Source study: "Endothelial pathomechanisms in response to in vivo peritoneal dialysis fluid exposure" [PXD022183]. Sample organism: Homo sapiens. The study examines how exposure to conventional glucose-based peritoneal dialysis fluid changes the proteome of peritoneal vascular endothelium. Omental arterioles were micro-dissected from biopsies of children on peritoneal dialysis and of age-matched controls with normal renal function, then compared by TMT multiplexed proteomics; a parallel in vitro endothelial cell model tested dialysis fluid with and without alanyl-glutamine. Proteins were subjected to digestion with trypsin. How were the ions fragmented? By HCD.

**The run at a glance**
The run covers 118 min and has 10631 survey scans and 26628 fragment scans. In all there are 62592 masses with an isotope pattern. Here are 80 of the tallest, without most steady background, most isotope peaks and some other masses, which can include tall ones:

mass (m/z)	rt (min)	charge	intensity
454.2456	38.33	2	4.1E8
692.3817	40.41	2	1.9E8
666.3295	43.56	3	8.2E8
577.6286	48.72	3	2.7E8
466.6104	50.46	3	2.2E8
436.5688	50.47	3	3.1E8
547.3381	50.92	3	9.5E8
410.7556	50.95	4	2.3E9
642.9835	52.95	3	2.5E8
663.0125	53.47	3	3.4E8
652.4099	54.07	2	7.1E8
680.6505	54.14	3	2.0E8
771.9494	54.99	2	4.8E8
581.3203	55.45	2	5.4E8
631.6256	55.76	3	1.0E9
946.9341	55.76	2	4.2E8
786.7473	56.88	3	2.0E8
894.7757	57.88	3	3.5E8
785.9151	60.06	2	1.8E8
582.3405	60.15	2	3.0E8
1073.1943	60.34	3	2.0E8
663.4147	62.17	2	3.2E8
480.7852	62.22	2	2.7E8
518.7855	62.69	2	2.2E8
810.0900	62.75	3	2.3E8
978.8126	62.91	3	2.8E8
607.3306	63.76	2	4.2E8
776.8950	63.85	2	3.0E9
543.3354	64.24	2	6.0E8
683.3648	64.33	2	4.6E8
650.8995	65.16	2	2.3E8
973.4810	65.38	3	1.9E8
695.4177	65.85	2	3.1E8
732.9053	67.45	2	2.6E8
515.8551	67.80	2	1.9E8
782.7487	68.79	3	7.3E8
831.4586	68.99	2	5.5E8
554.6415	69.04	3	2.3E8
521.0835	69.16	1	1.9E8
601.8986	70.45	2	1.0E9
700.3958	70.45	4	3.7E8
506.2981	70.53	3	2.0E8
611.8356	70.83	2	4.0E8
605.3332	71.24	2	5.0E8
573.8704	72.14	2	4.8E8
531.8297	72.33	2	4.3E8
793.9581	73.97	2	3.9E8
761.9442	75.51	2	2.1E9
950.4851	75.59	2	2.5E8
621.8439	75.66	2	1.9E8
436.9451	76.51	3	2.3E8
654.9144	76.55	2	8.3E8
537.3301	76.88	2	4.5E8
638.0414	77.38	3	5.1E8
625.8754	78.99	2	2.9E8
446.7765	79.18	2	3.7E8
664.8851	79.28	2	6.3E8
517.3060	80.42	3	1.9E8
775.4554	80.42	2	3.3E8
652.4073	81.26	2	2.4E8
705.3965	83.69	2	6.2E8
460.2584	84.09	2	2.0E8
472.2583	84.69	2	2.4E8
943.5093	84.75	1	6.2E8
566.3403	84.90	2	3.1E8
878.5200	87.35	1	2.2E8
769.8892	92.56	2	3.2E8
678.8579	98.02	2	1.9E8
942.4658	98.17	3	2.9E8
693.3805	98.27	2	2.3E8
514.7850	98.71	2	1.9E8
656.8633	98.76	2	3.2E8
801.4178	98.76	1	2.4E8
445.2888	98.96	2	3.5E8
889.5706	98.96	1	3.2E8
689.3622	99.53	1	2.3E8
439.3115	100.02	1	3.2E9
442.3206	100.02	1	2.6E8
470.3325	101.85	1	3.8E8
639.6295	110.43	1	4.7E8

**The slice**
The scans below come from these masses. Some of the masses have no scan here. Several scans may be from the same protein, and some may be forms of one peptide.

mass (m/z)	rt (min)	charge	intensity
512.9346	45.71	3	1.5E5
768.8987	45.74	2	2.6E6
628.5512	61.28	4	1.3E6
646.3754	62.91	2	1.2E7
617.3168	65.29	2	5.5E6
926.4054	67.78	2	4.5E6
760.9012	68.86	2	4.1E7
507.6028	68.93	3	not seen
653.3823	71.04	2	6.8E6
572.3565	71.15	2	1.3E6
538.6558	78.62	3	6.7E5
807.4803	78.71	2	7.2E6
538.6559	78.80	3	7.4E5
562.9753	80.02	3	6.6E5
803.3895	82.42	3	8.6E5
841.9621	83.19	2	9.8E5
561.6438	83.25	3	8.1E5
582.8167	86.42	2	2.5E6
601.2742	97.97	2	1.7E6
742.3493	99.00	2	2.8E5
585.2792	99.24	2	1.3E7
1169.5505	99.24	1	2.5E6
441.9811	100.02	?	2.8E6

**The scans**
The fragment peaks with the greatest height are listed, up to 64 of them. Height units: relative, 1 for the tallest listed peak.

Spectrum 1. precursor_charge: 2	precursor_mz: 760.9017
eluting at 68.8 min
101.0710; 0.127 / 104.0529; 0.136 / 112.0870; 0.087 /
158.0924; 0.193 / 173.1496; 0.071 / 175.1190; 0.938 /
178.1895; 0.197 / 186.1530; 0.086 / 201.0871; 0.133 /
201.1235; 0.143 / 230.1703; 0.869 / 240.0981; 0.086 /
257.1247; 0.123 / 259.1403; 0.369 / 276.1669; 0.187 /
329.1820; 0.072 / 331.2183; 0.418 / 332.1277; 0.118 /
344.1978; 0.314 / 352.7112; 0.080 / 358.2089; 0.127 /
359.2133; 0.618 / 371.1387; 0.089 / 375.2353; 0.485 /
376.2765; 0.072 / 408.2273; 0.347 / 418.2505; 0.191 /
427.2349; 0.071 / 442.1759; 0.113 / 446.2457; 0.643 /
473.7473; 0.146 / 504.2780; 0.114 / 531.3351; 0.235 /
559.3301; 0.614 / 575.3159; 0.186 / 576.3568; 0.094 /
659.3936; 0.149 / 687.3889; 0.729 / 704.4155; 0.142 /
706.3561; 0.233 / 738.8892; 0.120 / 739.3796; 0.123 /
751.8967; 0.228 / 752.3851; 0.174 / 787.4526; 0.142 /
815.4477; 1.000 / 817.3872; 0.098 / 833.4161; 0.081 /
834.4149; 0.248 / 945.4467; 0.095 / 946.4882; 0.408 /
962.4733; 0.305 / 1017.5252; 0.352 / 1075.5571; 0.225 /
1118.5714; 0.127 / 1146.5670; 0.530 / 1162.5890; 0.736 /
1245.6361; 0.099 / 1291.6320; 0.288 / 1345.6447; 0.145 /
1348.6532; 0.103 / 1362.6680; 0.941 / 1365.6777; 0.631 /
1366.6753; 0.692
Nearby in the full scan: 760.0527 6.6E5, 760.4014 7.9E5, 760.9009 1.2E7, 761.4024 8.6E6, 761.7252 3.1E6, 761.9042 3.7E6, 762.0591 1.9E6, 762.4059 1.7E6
Matches:
#1 [TMT6plex]-ESLQQMAEVTR (99%)
Source protein: Glucosidase 2 subunit beta (PRKCSH, P14314)
Marked peaks: 175.1190: y1, 276.1669: y2, 375.2353: y3, 504.2780: y4, 575.3159: y5, 706.3561: y6, 834.4149: y7, 962.4733: y8, 1075.5571: y9, 1162.5890: y10, 359.2133: b1, 446.2457: b2, 559.3301: b3, 687.3889: b4, 815.4477: b5, 946.4882: b6, 1017.5252: b7, 1146.5670: b8, 1245.6361: b9, 158.0924: y1-17, 259.1403: y2-17, 358.2089: y3-17, 817.3872: y7-17, 945.4467: y8-17, 331.2183: a1, 418.2505: a2, 531.3351: a3, 659.3936: a4, 787.4526: a5, 1118.5714: a8, 751.8967: parent-18^2, 752.3851: parent-17^2, 201.0871: internal AE, 201.1235: internal SL, 257.1247: internal QQ, 329.1820: internal SLQ, 332.1277: internal MAE, 101.0710: imm. Q, 104.0529: imm. M, 112.0870: imm. R-17, 230.1703: tag ion

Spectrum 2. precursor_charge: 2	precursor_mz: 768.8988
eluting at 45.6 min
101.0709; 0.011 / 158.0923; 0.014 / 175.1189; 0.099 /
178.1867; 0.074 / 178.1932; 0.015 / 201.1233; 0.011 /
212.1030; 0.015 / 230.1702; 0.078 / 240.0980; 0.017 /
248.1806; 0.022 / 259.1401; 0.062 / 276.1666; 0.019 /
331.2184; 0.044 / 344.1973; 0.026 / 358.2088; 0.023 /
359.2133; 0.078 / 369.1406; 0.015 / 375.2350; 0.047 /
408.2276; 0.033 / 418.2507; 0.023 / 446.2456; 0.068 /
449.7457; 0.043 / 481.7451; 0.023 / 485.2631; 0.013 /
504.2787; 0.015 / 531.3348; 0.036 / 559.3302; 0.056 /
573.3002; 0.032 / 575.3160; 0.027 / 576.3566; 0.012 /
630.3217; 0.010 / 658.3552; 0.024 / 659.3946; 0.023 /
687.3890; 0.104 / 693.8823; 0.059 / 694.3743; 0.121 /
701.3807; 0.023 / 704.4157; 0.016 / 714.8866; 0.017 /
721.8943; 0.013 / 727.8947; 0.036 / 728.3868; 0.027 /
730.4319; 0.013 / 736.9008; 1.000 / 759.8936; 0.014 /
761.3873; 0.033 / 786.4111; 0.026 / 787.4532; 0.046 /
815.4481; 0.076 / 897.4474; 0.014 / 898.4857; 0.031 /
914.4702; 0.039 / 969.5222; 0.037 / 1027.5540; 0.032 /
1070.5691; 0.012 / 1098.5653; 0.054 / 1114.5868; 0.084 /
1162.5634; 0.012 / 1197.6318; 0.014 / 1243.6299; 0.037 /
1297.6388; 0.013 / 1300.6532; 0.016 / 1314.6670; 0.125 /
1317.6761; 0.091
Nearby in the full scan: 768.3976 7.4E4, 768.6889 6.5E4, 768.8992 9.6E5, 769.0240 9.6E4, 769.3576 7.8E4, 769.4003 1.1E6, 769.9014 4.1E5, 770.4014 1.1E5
Against scan 1, this peptide measures about 15.99 Da heavier. Shared peaks include scan 1's b3, b4, b5, y1, y2, y3, y4 and y5. Moved by the same mass: that scan's b8 to 1162.5634.
Matches:
#1 [TMT6plex]-ESLQQM[Oxidation]AEVTR (99%)
Source protein: Glucosidase 2 subunit beta (PRKCSH, P14314)
Marked peaks: 175.1189: y1, 276.1666: y2, 375.2350: y3, 504.2787: y4, 575.3160: y5, 359.2133: b1, 446.2456: b2, 559.3302: b3, 687.3890: b4, 815.4481: b5, 1162.5634: b8, 158.0923: y1-17, 259.1401: y2-17, 358.2088: y3-17, 658.3552: y6-64, 786.4111: y7-64, 914.4702: y8-64, 1027.5540: y9-64, 1114.5868: y10-64, 898.4857: b6-64, 969.5222: b7-64, 1098.5653: b8-64, 1197.6318: b9-64, 1243.6299: b9-18, 331.2184: a1, 418.2507: a2, 531.3348: a3, 659.3946: a4, 787.4532: a5, 736.9008: parent-64^2, 759.8936: parent-18^2, 101.0709: imm. Q, 230.1702: tag ion

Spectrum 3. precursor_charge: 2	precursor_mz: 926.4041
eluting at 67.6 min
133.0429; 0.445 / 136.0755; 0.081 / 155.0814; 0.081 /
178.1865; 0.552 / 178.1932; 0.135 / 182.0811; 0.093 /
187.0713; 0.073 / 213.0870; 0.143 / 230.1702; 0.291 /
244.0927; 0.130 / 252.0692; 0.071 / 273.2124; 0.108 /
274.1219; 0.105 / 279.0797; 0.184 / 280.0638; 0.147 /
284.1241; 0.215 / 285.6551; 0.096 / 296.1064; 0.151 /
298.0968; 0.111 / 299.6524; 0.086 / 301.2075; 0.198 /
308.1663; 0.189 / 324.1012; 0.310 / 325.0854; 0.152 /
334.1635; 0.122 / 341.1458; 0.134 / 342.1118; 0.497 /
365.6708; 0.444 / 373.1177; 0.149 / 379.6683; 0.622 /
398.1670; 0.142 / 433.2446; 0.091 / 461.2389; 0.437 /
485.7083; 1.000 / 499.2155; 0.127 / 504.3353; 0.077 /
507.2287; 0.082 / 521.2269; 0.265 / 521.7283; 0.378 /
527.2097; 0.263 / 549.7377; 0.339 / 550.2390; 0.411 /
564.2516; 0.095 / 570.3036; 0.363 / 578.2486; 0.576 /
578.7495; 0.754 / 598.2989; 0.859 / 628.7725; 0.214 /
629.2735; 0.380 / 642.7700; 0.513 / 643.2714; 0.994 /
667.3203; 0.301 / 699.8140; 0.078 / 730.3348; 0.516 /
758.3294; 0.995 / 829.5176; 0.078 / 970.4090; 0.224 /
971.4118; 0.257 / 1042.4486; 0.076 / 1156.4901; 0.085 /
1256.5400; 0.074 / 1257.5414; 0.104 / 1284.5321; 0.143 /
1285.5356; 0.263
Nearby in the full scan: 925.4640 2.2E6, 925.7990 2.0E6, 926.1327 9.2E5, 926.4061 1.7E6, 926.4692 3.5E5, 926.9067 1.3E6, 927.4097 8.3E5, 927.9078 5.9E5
Matches:
#1 [TMT6plex]-AC[Carbamidomethyl]HC[Carbamidomethyl]PDAGGELIC[Carbamidomethyl]Y (99%)
Source protein: Fibulin-2 (FBLN2, P98095)
Marked peaks: 182.0811: y1, 342.1118: y2, 301.2075: b1, 461.2389: b2, 598.2989: b3, 758.3294: b4, 970.4090: b6, 521.2269: b7^2, 549.7377: b8^2, 578.2486: b9^2, 1284.5321: b10, 642.7700: b10^2, 324.1012: y2-18, 273.2124: a1, 433.2446: a2, 570.3036: a3, 730.3348: a4, 1256.5400: a10, 244.0927: internal DAG, 284.1241: internal PDA, 341.1458: internal PDAG, 373.1177: internal C[Carbamidomethyl]PD, 398.1670: internal PDAGG, 527.2097: internal PDAGGE, 133.0429: imm. C(cam), 136.0755: imm. Y, 230.1702: tag ion, 550.2390: b8^2 M+1, 578.7495: b9^2 M+1, 971.4118: b6 M+1, 1257.5414: a10 M+1

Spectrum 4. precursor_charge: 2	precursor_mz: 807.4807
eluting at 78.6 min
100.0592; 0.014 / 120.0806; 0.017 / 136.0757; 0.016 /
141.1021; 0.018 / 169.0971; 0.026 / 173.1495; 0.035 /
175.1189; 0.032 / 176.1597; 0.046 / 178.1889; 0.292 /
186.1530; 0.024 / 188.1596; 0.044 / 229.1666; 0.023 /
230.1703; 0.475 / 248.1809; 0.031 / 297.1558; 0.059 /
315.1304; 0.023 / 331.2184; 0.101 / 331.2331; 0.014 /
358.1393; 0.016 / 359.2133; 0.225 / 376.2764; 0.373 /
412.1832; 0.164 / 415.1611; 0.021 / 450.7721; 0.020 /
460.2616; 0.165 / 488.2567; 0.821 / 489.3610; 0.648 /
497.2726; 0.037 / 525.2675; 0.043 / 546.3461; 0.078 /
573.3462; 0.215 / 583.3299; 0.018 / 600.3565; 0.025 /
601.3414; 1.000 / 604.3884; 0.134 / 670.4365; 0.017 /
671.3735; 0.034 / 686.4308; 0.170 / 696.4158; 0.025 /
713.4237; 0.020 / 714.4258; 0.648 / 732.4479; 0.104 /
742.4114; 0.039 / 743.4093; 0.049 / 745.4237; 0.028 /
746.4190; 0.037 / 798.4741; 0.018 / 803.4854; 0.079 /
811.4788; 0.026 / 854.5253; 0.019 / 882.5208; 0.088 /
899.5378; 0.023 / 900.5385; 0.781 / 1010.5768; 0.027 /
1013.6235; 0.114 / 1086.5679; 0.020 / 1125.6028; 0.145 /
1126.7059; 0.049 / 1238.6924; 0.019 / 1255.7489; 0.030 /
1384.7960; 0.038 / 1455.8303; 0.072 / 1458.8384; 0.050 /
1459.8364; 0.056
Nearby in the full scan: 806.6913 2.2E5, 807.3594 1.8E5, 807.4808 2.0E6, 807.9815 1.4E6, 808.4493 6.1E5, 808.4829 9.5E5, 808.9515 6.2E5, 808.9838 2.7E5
Matches:
#1 [TMT6plex]-EELLPAQDIK[TMT6plex] (99%)
Source protein: Complement factor B (CFB, P00751)
Marked peaks: 376.2764: y1, 489.3610: y2, 604.3884: y3, 732.4479: y4, 803.4854: y5, 900.5385: y6, 450.7721: y6^2, 1013.6235: y7, 1126.7059: y8, 1255.7489: y9, 359.2133: b1, 488.2567: b2, 601.3414: b3, 714.4258: b4, 811.4788: b5, 882.5208: b6, 1010.5768: b7, 1125.6028: b8, 1238.6924: b9, 583.3299: b3-18, 696.4158: b4-18, 331.2184: a1, 460.2616: a2, 573.3462: a3, 686.4308: a4, 854.5253: a6, 798.4741: parent-18^2, 141.1021: internal PA-28, 169.0971: internal PA, 297.1558: internal PAQ, 315.1304: internal AQD, 412.1832: internal PAQD, 525.2675: internal PAQDI, 230.1703: tag ion

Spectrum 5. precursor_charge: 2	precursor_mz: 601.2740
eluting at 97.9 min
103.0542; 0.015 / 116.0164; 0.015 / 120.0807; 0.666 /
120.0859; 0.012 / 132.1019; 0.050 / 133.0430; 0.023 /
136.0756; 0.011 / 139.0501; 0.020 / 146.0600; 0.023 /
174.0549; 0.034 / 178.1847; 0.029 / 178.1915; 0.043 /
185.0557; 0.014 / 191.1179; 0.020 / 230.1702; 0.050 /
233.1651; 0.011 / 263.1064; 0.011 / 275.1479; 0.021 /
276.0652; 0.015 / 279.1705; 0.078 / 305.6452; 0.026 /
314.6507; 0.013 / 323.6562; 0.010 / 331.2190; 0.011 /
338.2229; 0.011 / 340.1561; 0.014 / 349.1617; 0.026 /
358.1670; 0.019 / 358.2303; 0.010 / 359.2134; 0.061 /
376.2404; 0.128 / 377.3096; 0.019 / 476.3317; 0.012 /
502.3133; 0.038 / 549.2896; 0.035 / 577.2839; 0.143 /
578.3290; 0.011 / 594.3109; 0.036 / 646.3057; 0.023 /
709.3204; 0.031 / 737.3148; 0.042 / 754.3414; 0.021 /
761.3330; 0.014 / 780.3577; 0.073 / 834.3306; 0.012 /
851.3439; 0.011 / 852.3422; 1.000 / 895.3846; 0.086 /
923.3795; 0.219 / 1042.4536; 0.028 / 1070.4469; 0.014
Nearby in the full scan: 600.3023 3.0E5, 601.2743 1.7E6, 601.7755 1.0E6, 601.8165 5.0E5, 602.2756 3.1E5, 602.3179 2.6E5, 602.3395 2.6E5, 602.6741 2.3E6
Matches:
#1 [TMT6plex]-EW[Dioxidation]C[Carbamidomethyl]DAFL (90%)
Source protein: Barrier-to-autointegration factor (BANF1, O75531)
Marked peaks: 132.1019: y1, 279.1705: y2, 359.2134: b1, 577.2839: b2, 737.3148: b3, 852.3422: b4, 923.3795: b5, 1070.4469: b6, 834.3306: b4-18, 331.2190: a1, 549.2896: a2, 709.3204: a3, 895.3846: a5, 1042.4536: a6, 276.0652: internal C[Carbamidomethyl]D, 120.0807: imm. F, 133.0430: imm. C(cam), 230.1702: tag ion

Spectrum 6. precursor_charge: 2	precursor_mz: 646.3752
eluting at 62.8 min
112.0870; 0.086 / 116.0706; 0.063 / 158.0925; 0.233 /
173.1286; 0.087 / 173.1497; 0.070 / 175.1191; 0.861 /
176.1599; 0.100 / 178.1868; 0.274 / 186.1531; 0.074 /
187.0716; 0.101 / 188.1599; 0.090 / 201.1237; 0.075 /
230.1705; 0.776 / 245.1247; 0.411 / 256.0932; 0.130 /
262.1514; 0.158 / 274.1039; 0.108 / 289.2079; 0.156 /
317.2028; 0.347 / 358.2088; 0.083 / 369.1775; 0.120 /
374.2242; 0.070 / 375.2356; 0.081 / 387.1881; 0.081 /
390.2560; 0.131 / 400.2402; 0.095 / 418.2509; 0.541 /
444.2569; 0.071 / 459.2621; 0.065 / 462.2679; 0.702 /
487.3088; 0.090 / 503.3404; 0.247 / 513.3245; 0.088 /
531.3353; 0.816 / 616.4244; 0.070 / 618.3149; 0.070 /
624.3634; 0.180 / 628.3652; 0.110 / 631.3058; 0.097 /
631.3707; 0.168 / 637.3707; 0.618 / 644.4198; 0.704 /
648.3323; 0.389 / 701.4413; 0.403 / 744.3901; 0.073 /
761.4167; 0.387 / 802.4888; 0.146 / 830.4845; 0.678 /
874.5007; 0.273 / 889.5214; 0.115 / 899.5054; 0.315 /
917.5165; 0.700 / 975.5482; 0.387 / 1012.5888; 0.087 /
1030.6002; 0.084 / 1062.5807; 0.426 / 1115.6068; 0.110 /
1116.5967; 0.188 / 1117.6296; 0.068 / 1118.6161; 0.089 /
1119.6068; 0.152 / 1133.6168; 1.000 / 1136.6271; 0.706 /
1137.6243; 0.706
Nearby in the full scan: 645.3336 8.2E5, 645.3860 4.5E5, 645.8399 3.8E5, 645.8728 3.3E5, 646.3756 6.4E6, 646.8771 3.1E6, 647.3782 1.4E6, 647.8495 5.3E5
Matches:
#1 [TMT6plex]-STIIGESISR (99%)
Source protein: Arginine--tRNA ligase, cytoplasmic (RARS1, P54136)
Marked peaks: 175.1191: y1, 262.1514: y2, 375.2356: y3, 462.2679: y4, 648.3323: y6, 761.4167: y7, 874.5007: y8, 975.5482: y9, 317.2028: b1, 418.2509: b2, 531.3353: b3, 644.4198: b4, 701.4413: b5, 830.4845: b6, 917.5165: b7, 1030.6002: b8, 1117.6296: b9, 158.0925: y1-17, 245.1247: y2-17, 358.2088: y3-17, 444.2569: y4-18, 631.3058: y6-17, 744.3901: y7-17, 400.2402: b2-18, 513.3245: b3-18, 899.5054: b7-18, 1012.5888: b8-18, 289.2079: a1, 390.2560: a2, 503.3404: a3, 616.4244: a4, 802.4888: a6, 889.5214: a7, 637.3707: parent-18^2, 173.1286: internal SI-28, 187.0716: internal GE, 201.1237: internal SI, 256.0932: internal GES-18, 274.1039: internal GES, 387.1881: internal IGES, 112.0870: imm. R-17, 230.1705: tag ion

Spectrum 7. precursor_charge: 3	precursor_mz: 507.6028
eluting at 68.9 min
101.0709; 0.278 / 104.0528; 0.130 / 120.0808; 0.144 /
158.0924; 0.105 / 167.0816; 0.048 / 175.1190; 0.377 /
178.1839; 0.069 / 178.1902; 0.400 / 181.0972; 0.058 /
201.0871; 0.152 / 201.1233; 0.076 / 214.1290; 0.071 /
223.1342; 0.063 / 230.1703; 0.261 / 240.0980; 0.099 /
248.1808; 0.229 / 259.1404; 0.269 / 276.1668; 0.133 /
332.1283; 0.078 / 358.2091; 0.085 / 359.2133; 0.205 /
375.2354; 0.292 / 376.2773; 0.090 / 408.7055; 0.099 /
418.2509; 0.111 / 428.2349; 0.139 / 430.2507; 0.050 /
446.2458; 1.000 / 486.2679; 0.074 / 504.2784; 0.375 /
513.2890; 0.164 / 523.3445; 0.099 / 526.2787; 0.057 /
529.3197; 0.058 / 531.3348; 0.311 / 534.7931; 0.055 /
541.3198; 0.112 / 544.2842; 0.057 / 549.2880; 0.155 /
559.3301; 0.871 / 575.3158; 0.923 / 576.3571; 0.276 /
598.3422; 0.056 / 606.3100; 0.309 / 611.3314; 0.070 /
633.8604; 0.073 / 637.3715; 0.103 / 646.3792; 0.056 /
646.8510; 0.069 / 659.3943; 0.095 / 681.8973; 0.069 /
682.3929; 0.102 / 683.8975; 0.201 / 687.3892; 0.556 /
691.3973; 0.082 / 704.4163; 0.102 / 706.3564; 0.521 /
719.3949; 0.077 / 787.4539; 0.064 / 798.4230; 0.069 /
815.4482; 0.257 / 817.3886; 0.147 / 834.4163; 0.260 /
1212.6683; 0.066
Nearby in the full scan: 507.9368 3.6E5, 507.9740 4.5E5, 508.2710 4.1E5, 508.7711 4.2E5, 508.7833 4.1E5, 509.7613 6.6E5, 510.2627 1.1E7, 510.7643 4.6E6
The same neutral mass as scan 1, at another charge and at about the same time. Recurring here: that scan's b5, y1, y2, y3, y4, y5, y6 and y7.
Matches:
#1 [TMT6plex]-ESLQQMAEVTR (99%)
Source protein: Glucosidase 2 subunit beta (PRKCSH, P14314)
Marked peaks: 175.1190: y1, 276.1668: y2, 375.2354: y3, 504.2784: y4, 575.3158: y5, 706.3564: y6, 834.4163: y7, 359.2133: b1, 446.2458: b2, 559.3301: b3, 687.3892: b4, 815.4482: b5, 158.0924: y1-17, 259.1404: y2-17, 358.2091: y3-17, 486.2679: y4-18, 817.3886: y7-17, 408.7055: y7-18^2, 428.2349: b2-18, 541.3198: b3-18, 798.4230: b5-17, 418.2509: a2, 531.3348: a3, 659.3943: a4, 787.4539: a5, 201.0871: internal AE, 201.1233: internal SL, 332.1283: internal MAE, 101.0709: imm. Q, 104.0528: imm. M, 230.1703: tag ion

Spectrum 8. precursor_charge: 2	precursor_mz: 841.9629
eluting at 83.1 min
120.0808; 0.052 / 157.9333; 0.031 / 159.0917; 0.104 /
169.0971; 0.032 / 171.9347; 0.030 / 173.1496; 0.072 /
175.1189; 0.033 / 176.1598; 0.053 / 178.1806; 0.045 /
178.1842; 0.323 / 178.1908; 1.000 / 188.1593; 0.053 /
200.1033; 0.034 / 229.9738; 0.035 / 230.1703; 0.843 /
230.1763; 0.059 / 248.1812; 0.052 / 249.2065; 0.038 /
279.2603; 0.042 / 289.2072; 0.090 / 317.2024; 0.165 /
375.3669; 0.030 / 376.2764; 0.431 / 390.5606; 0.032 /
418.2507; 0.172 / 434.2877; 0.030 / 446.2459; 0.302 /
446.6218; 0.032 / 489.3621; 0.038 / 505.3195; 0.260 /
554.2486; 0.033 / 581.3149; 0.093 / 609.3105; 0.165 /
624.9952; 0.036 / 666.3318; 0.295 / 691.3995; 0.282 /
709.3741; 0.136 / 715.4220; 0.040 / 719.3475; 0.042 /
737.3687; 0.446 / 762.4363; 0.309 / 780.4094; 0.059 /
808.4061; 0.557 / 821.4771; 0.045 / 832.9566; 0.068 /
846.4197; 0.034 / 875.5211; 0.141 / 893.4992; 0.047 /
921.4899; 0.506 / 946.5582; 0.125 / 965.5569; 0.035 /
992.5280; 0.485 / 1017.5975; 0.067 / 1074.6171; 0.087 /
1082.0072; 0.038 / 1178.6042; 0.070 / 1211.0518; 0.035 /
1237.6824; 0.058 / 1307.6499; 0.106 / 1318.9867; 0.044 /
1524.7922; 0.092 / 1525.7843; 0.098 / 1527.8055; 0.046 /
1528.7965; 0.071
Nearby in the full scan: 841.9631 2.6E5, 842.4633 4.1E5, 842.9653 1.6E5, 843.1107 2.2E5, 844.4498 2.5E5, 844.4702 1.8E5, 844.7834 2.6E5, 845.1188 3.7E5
Matches:
#1 [TMT6plex]-SEYGAALAWEK[TMT6plex] (99%)
Source protein: Complement component C6 (C6, P13671)
Marked peaks: 376.2764: y1, 505.3195: y2, 691.3995: y3, 762.4363: y4, 875.5211: y5, 946.5582: y6, 1017.5975: y7, 1074.6171: y8, 1237.6824: y9, 317.2024: b1, 446.2459: b2, 609.3105: b3, 666.3318: b4, 737.3687: b5, 808.4061: b6, 921.4899: b7, 992.5280: b8, 1178.6042: b9, 1307.6499: b10, 289.2072: a1, 418.2507: a2, 581.3149: a3, 709.3741: a5, 780.4094: a6, 893.4992: a7, 832.9566: parent-18^2, 200.1033: internal GAA, 159.0917: imm. W, 230.1703: tag ion

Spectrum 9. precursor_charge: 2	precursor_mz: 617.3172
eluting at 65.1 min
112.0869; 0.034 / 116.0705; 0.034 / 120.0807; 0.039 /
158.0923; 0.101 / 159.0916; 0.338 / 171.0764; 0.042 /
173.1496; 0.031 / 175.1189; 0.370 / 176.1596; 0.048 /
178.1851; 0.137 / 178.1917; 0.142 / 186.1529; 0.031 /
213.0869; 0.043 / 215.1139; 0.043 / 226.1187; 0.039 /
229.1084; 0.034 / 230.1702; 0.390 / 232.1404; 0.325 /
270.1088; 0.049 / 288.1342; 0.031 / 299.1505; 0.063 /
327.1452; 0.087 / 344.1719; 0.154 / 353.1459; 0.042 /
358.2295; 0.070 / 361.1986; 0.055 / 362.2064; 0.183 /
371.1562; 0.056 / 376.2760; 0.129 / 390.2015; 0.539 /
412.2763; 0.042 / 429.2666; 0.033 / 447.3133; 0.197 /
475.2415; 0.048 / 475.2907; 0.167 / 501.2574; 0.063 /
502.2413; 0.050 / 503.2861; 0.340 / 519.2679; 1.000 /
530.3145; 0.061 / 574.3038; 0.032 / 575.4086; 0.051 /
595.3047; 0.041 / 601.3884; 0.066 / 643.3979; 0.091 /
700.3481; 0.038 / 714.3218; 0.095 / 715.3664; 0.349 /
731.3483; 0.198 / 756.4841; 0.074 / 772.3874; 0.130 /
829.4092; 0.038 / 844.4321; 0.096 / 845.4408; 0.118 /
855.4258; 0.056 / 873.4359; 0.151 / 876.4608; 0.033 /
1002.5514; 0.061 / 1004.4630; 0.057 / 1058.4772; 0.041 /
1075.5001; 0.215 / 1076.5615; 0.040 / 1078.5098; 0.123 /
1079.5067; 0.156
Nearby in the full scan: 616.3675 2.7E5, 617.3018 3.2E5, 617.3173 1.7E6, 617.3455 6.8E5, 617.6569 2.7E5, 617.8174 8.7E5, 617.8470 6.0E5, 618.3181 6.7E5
Matches:
#1 [TMT6plex]-C[Carbamidomethyl]LPDGTWR (99%)
Source protein: Complement component C6 (C6, P13671)
Marked peaks: 175.1189: y1, 361.1986: y2, 519.2679: y4, 731.3483: y6, 844.4321: y7, 390.2015: b1, 503.2861: b2, 715.3664: b4, 772.3874: b5, 873.4359: b6, 158.0923: y1-17, 344.1719: y2-17, 501.2574: y4-18, 502.2413: y4-17, 714.3218: y6-17, 855.4258: b6-18, 362.2064: a1, 475.2907: a2, 845.4408: a6, 213.0869: internal PD, 270.1088: internal PDG, 288.1342: internal TW, 371.1562: internal PDGT, 112.0869: imm. R-17, 159.0916: imm. W, 230.1702: tag ion

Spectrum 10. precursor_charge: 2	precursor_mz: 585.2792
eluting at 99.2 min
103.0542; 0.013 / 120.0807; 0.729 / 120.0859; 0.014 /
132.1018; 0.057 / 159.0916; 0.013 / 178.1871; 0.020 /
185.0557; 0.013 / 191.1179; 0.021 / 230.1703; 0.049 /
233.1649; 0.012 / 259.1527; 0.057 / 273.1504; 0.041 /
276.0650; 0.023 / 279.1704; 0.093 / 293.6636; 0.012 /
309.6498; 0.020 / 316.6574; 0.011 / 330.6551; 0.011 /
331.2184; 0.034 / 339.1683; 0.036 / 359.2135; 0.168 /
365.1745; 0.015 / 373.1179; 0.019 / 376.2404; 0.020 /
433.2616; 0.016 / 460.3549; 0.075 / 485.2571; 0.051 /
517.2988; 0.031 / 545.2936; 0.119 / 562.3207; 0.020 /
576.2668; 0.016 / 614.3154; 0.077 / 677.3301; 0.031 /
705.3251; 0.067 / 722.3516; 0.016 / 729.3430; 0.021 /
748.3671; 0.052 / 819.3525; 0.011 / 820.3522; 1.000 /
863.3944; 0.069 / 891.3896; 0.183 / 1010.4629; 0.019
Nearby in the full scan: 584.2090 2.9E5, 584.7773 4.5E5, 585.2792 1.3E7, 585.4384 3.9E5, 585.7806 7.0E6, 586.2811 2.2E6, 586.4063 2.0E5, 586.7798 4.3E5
Relative to scan 5, this peptide measures about 31.99 Da lighter. Recurring here: scan 5's b1, y1 and y2. Moved by the same mass: scan 5's b2 to 545.2936, b3 to 705.3251, b4 to 820.3522, b5 to 891.3896.
Matches:
#1 [TMT6plex]-EWC[Carbamidomethyl]DAFL (98%)
Source protein: Barrier-to-autointegration factor (BANF1, O75531)
Marked peaks: 132.1018: y1, 279.1704: y2, 359.2135: b1, 545.2936: b2, 705.3251: b3, 820.3522: b4, 891.3896: b5, 331.2184: a1, 517.2988: a2, 677.3301: a3, 863.3944: a5, 276.0650: internal C[Carbamidomethyl]D, 120.0807: imm. F, 159.0916: imm. W, 230.1703: tag ion

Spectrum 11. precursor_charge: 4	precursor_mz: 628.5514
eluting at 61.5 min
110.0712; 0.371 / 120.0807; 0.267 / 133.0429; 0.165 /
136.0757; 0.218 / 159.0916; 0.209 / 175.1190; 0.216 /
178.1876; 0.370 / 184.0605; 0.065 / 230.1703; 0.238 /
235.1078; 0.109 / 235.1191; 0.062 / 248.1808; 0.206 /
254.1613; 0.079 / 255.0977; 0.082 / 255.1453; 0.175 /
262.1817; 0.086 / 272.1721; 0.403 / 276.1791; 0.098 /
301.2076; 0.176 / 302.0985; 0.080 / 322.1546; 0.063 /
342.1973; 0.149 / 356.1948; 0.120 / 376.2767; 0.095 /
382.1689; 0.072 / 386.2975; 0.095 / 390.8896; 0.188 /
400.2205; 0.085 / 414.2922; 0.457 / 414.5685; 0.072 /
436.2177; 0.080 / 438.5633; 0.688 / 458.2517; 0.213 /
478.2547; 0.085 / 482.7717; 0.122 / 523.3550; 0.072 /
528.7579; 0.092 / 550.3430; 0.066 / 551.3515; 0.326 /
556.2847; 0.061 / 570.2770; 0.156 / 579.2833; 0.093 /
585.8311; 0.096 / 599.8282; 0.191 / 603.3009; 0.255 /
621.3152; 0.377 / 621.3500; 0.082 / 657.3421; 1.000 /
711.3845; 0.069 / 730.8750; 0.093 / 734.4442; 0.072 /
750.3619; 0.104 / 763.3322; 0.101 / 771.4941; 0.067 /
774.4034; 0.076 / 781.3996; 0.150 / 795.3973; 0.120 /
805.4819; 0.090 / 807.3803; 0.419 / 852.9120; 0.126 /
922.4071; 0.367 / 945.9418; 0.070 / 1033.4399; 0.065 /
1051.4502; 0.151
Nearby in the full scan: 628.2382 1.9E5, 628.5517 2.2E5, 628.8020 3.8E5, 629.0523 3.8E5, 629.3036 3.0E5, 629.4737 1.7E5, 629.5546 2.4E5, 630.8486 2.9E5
Matches:
#1 [TMT6plex]-AIHC[Carbamidomethyl]PRPHDFEN[Deamidated]GEYWPR (99%)
Source protein: Complement factor B (CFB, P00751)
Marked peaks: 175.1190: y1, 272.1721: y2, 458.2517: y3, 621.3152: y4, 750.3619: y5, 807.3803: y6, 922.4071: y7, 1051.4502: y8, 301.2076: b1, 414.2922: b2, 551.3515: b3, 276.1791: b3^2, 711.3845: b4, 356.1948: b4^2, 482.7717: b6^2, 599.8282: b8^2, 400.2205: b8^3, 657.3421: b9^2, 438.5633: b9^3, 730.8750: b10^2, 795.3973: b11^2, 852.9120: b12^2, 945.9418: b14^2, 254.1613: y2-18, 255.1453: y2-17, 603.3009: y4-18, 1033.4399: y8-18, 386.2975: a2, 523.3550: a3, 235.1191: internal PH, 302.0985: internal EN[Deamidated]G, 110.0712: imm. H, 120.0807: imm. F, 133.0429: imm. C(cam), 136.0757: imm. Y, 159.0916: imm. W, 230.1703: tag ion

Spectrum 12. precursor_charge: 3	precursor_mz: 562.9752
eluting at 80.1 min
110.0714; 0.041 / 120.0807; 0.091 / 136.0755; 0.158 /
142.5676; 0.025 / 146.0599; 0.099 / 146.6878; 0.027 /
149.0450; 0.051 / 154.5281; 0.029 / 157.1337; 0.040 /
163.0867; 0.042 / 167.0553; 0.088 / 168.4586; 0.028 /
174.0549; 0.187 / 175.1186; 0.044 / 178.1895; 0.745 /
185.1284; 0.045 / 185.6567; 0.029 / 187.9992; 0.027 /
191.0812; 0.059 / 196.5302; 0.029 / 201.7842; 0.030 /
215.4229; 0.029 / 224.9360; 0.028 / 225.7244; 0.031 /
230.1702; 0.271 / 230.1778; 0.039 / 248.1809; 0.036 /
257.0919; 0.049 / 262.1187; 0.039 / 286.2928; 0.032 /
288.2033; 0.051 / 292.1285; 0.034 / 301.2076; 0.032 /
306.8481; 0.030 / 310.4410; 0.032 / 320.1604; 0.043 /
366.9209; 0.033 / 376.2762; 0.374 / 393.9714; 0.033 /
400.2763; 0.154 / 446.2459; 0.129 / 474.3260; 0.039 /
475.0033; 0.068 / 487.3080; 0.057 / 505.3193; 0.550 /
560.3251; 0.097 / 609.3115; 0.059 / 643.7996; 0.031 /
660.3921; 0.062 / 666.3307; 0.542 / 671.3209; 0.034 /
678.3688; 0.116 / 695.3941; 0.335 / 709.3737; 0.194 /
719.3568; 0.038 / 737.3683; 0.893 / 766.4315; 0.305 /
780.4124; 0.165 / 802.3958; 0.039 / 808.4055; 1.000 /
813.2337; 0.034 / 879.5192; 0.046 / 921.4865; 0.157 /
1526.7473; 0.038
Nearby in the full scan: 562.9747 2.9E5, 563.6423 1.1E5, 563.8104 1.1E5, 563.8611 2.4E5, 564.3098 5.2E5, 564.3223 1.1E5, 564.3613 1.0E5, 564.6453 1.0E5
Relative to scan 8, the neutral mass is about 3.99 Da heavier. The peaks in common include that scan's b2, b3, b4, b5, b6, b7, y1 and y2. Moved by the same mass: that scan's y3 to 695.3941, y4 to 766.4315, y5 to 879.5192.
Matches:
#1 [TMT6plex]-SEYGAALAW[Trp->Kynurenin]EK[TMT6plex] (90%)
Source protein: Complement component C6 (C6, P13671)
Marked peaks: 376.2762: y1, 505.3193: y2, 695.3941: y3, 766.4315: y4, 879.5192: y5, 446.2459: b2, 609.3115: b3, 666.3307: b4, 737.3683: b5, 808.4055: b6, 921.4865: b7, 487.3080: y2-18, 678.3688: y3-17, 719.3568: b5-18, 709.3737: a5, 780.4124: a6, 157.1337: internal AL-28, 185.1284: internal AL, 262.1187: internal AW[Trp->Kynurenin], 292.1285: internal YGA, 136.0755: imm. Y, 230.1702: tag ion

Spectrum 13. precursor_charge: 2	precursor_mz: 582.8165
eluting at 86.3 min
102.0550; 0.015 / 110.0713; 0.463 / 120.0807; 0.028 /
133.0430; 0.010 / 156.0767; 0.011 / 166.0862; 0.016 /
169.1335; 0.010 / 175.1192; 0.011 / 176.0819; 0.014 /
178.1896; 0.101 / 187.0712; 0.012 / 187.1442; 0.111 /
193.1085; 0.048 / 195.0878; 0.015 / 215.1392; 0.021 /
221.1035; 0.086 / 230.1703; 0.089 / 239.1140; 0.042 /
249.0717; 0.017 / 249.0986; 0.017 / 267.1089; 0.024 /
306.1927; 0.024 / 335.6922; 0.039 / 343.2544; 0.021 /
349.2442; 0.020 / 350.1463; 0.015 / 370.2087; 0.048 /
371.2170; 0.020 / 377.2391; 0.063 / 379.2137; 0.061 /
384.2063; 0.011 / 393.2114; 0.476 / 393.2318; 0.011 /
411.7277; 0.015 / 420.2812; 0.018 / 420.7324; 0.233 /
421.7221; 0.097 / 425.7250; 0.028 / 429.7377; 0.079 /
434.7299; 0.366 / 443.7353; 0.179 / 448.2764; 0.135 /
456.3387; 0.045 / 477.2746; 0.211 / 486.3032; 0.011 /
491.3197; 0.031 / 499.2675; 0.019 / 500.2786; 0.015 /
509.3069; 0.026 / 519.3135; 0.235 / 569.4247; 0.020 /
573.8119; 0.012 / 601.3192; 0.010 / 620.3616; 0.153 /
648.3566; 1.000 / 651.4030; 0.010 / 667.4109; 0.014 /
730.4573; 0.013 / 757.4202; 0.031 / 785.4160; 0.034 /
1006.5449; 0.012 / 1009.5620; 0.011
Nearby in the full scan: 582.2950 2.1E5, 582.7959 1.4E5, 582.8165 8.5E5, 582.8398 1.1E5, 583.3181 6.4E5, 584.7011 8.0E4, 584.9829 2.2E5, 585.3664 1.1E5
Matches:
#1 [TMT6plex]-FAAEHTIF (98%)
Source protein: Hydroxyacyl-coenzyme A dehydrogenase, mitochondrial (HADH, Q16836)
Marked peaks: 166.0862: y1, 377.2391: b1, 448.2764: b2, 519.3135: b3, 648.3566: b4, 785.4160: b5, 393.2114: b5^2, 443.7353: b6^2, 500.2786: b7^2, 499.2675: y4-18, 384.2063: b5-18^2, 434.7299: b6-18^2, 349.2442: a1, 420.2812: a2, 491.3197: a3, 620.3616: a4, 757.4202: a5, 573.8119: parent-18^2, 187.1442: internal TI-28, 215.1392: internal TI, 221.1035: internal HT-18, 239.1140: internal HT, 249.0986: internal EH-18, 267.1089: internal EH, 102.0550: imm. E, 110.0713: imm. H, 120.0807: imm. F, 230.1703: tag ion

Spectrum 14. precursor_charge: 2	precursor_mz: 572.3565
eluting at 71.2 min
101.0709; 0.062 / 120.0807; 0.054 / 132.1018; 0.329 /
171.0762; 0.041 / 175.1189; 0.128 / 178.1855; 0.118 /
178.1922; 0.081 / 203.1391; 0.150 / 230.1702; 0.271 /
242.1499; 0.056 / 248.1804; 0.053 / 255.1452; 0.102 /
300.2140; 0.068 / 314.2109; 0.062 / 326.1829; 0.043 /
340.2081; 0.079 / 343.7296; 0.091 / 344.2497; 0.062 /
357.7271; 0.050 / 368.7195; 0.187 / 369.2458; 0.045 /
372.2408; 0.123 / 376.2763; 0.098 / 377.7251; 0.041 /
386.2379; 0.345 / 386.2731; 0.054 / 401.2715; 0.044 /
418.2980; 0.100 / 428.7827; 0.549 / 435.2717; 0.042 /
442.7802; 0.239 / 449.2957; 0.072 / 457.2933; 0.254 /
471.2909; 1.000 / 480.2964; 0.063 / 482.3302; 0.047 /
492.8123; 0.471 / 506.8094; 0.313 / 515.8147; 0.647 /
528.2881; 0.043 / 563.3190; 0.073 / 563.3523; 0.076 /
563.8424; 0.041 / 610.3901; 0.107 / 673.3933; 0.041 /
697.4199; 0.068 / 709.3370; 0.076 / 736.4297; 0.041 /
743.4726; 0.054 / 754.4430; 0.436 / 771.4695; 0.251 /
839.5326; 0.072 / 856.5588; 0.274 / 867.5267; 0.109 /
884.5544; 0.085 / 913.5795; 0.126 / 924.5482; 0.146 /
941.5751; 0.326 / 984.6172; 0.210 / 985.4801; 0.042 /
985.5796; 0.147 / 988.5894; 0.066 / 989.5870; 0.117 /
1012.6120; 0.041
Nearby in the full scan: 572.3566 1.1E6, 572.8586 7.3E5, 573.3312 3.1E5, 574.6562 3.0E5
Matches:
#1 [TMT6plex]-RIQSGLGAL (99%)
Source protein: Caveolae-associated protein 3 (CAVIN3, Q969G5)
Marked peaks: 132.1018: y1, 203.1391: y2, 386.2731: b1, 357.7271: b4^2, 771.4695: b5, 386.2379: b5^2, 884.5544: b6, 442.7802: b6^2, 941.5751: b7, 471.2909: b7^2, 1012.6120: b8, 506.8094: b8^2, 242.1499: y3-18, 482.3302: b2-17, 610.3901: b3-17, 697.4199: b4-17, 754.4430: b5-17, 377.7251: b5-17^2, 867.5267: b6-17, 924.5482: b7-17, 743.4726: a5, 856.5588: a6, 913.5795: a7, 984.6172: a8, 563.3523: parent-18^2, 563.8424: parent-17^2, 101.0709: imm. Q, 230.1702: tag ion

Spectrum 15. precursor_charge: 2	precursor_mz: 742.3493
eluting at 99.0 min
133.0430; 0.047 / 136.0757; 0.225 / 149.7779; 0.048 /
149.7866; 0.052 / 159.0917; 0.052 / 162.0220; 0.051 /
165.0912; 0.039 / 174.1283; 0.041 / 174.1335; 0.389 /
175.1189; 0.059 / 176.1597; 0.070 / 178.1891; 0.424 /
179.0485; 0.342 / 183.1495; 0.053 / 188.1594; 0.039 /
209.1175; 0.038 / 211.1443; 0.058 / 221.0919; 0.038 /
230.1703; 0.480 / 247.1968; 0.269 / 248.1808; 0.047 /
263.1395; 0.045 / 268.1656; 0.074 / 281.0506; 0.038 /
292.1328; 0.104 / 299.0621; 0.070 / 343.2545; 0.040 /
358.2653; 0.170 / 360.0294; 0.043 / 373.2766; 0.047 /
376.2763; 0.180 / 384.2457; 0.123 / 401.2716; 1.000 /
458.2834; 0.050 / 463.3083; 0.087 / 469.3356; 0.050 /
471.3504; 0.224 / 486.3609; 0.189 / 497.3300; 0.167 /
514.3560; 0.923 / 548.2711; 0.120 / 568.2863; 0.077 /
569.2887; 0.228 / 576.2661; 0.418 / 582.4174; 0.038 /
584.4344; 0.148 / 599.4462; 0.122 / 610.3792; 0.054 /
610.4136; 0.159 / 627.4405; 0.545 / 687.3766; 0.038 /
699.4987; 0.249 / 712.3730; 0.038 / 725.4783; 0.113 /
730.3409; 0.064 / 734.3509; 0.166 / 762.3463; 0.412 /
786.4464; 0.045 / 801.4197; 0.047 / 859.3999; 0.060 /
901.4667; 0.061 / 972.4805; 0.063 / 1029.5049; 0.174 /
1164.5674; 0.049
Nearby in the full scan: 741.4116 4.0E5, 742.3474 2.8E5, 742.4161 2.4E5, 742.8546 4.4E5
Matches:
#1 [TMT6plex]-GC[Carbamidomethyl]EWPLGYIC[Carbamidomethyl] (99%)
Source protein: Macrophage mannose receptor 1 (MRC1, P22897)
Marked peaks: 179.0485: y1, 292.1328: y2, 576.2661: b3, 762.3463: b4, 859.3999: b5, 972.4805: b6, 1029.5049: b7, 548.2711: a3, 734.3509: a4, 133.0430: imm. C(cam), 136.0757: imm. Y, 159.0917: imm. W, 230.1703: tag ion

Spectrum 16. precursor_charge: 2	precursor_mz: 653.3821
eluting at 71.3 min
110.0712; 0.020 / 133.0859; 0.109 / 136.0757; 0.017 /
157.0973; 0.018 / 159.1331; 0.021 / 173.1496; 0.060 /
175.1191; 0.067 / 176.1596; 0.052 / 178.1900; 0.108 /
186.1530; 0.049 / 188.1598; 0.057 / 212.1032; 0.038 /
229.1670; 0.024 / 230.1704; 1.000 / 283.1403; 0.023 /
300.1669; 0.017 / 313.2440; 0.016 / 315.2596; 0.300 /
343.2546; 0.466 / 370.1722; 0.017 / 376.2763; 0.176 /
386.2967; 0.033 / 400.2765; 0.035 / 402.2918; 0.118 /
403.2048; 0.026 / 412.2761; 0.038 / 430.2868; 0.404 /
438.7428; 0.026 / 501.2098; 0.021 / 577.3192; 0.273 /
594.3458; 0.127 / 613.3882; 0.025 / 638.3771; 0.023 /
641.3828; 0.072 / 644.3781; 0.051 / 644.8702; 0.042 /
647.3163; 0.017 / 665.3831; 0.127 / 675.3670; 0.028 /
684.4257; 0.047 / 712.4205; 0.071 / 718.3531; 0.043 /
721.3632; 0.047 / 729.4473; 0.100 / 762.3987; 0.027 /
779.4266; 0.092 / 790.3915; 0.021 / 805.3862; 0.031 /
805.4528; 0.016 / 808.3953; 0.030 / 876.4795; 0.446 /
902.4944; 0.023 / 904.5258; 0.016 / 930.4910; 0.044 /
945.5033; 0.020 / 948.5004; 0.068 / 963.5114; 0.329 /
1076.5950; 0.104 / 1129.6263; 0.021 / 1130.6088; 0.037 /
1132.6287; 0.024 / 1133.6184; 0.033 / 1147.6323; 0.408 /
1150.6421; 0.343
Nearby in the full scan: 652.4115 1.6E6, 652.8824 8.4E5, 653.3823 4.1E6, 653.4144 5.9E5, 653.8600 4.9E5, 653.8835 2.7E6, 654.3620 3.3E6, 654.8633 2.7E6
Matches:
#1 [TMT6plex]-LSPNAW[Dioxidation]K[TMT6plex] (90%)
Source protein: 2,4-dienoyl-CoA reductase [(3E)-enoyl-CoA-producing], mitochondrial (DECR1, Q16698)
Marked peaks: 376.2763: y1, 594.3458: y2, 665.3831: y3, 779.4266: y4, 876.4795: y5, 438.7428: y5^2, 963.5114: y6, 343.2546: b1, 430.2868: b2, 641.3828: b4, 712.4205: b5, 930.4910: b6, 577.3192: y2-17, 762.3987: y4-17, 945.5033: y6-18, 412.2761: b2-18, 315.2596: a1, 402.2918: a2, 613.3882: a4, 684.4257: a5, 902.4944: a6, 644.3781: parent-18^2, 644.8702: parent-17^2, 212.1032: internal PN, 283.1403: internal PNA, 370.1722: internal SPNA, 501.2098: internal PNAW[Dioxidation], 230.1704: tag ion

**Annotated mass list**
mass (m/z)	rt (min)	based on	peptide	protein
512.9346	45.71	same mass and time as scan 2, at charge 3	[TMT6plex]-ESLQQM[Oxidation]AEVTR	PRKCSH
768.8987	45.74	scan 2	[TMT6plex]-ESLQQM[Oxidation]AEVTR	PRKCSH
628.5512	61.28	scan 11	[TMT6plex]-AIHC[Carbamidomethyl]PRPHDFEN[Deamidated]GEYWPR	CFB
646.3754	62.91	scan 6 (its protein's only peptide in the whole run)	[TMT6plex]-STIIGESISR	RARS1 (rests on one peptide)
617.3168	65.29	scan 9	[TMT6plex]-C[Carbamidomethyl]LPDGTWR	C6
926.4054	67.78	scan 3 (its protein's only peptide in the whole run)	[TMT6plex]-AC[Carbamidomethyl]HC[Carbamidomethyl]PDAGGELIC[Carbamidomethyl]Y	FBLN2 (rests on one peptide)
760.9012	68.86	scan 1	[TMT6plex]-ESLQQMAEVTR	PRKCSH
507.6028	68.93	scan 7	[TMT6plex]-ESLQQMAEVTR	PRKCSH
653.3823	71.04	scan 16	[TMT6plex]-LSPNAW[Dioxidation]K[TMT6plex]	DECR1
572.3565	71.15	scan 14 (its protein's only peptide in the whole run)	[TMT6plex]-RIQSGLGAL	CAVIN3 (rests on one peptide)
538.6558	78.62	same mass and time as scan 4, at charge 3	[TMT6plex]-EELLPAQDIK[TMT6plex]	CFB
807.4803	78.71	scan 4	[TMT6plex]-EELLPAQDIK[TMT6plex]	CFB
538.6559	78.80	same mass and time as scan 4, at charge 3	[TMT6plex]-EELLPAQDIK[TMT6plex]	CFB
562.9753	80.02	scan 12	[TMT6plex]-SEYGAALAW[Trp->Kynurenin]EK[TMT6plex]	C6
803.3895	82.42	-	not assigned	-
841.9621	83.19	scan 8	[TMT6plex]-SEYGAALAWEK[TMT6plex]	C6
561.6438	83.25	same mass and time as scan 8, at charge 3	[TMT6plex]-SEYGAALAWEK[TMT6plex]	C6
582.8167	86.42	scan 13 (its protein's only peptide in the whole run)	[TMT6plex]-FAAEHTIF	HADH (rests on one peptide)
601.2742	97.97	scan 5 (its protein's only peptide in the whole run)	[TMT6plex]-EW[Dioxidation]C[Carbamidomethyl]DAFL	BANF1 (rests on one peptide)
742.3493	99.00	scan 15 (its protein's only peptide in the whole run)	[TMT6plex]-GC[Carbamidomethyl]EWPLGYIC[Carbamidomethyl]	MRC1 (rests on one peptide)
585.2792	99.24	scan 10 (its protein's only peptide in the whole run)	[TMT6plex]-EWC[Carbamidomethyl]DAFL	BANF1 (rests on one peptide)
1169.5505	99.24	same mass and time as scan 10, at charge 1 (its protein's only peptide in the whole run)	[TMT6plex]-EWC[Carbamidomethyl]DAFL	BANF1 (rests on one peptide)
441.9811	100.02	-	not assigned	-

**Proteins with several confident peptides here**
- Scans 4 and 11: 2 peptides of Complement factor B (CFB, P00751). These scans cover residues 100-117 and 620-629 of its 764 residues.
- Scans 8, 9 and 12: 2 peptides of Complement component C6 (C6, P13671). These scans cover residues 449-459 and 686-693 of its 934 residues.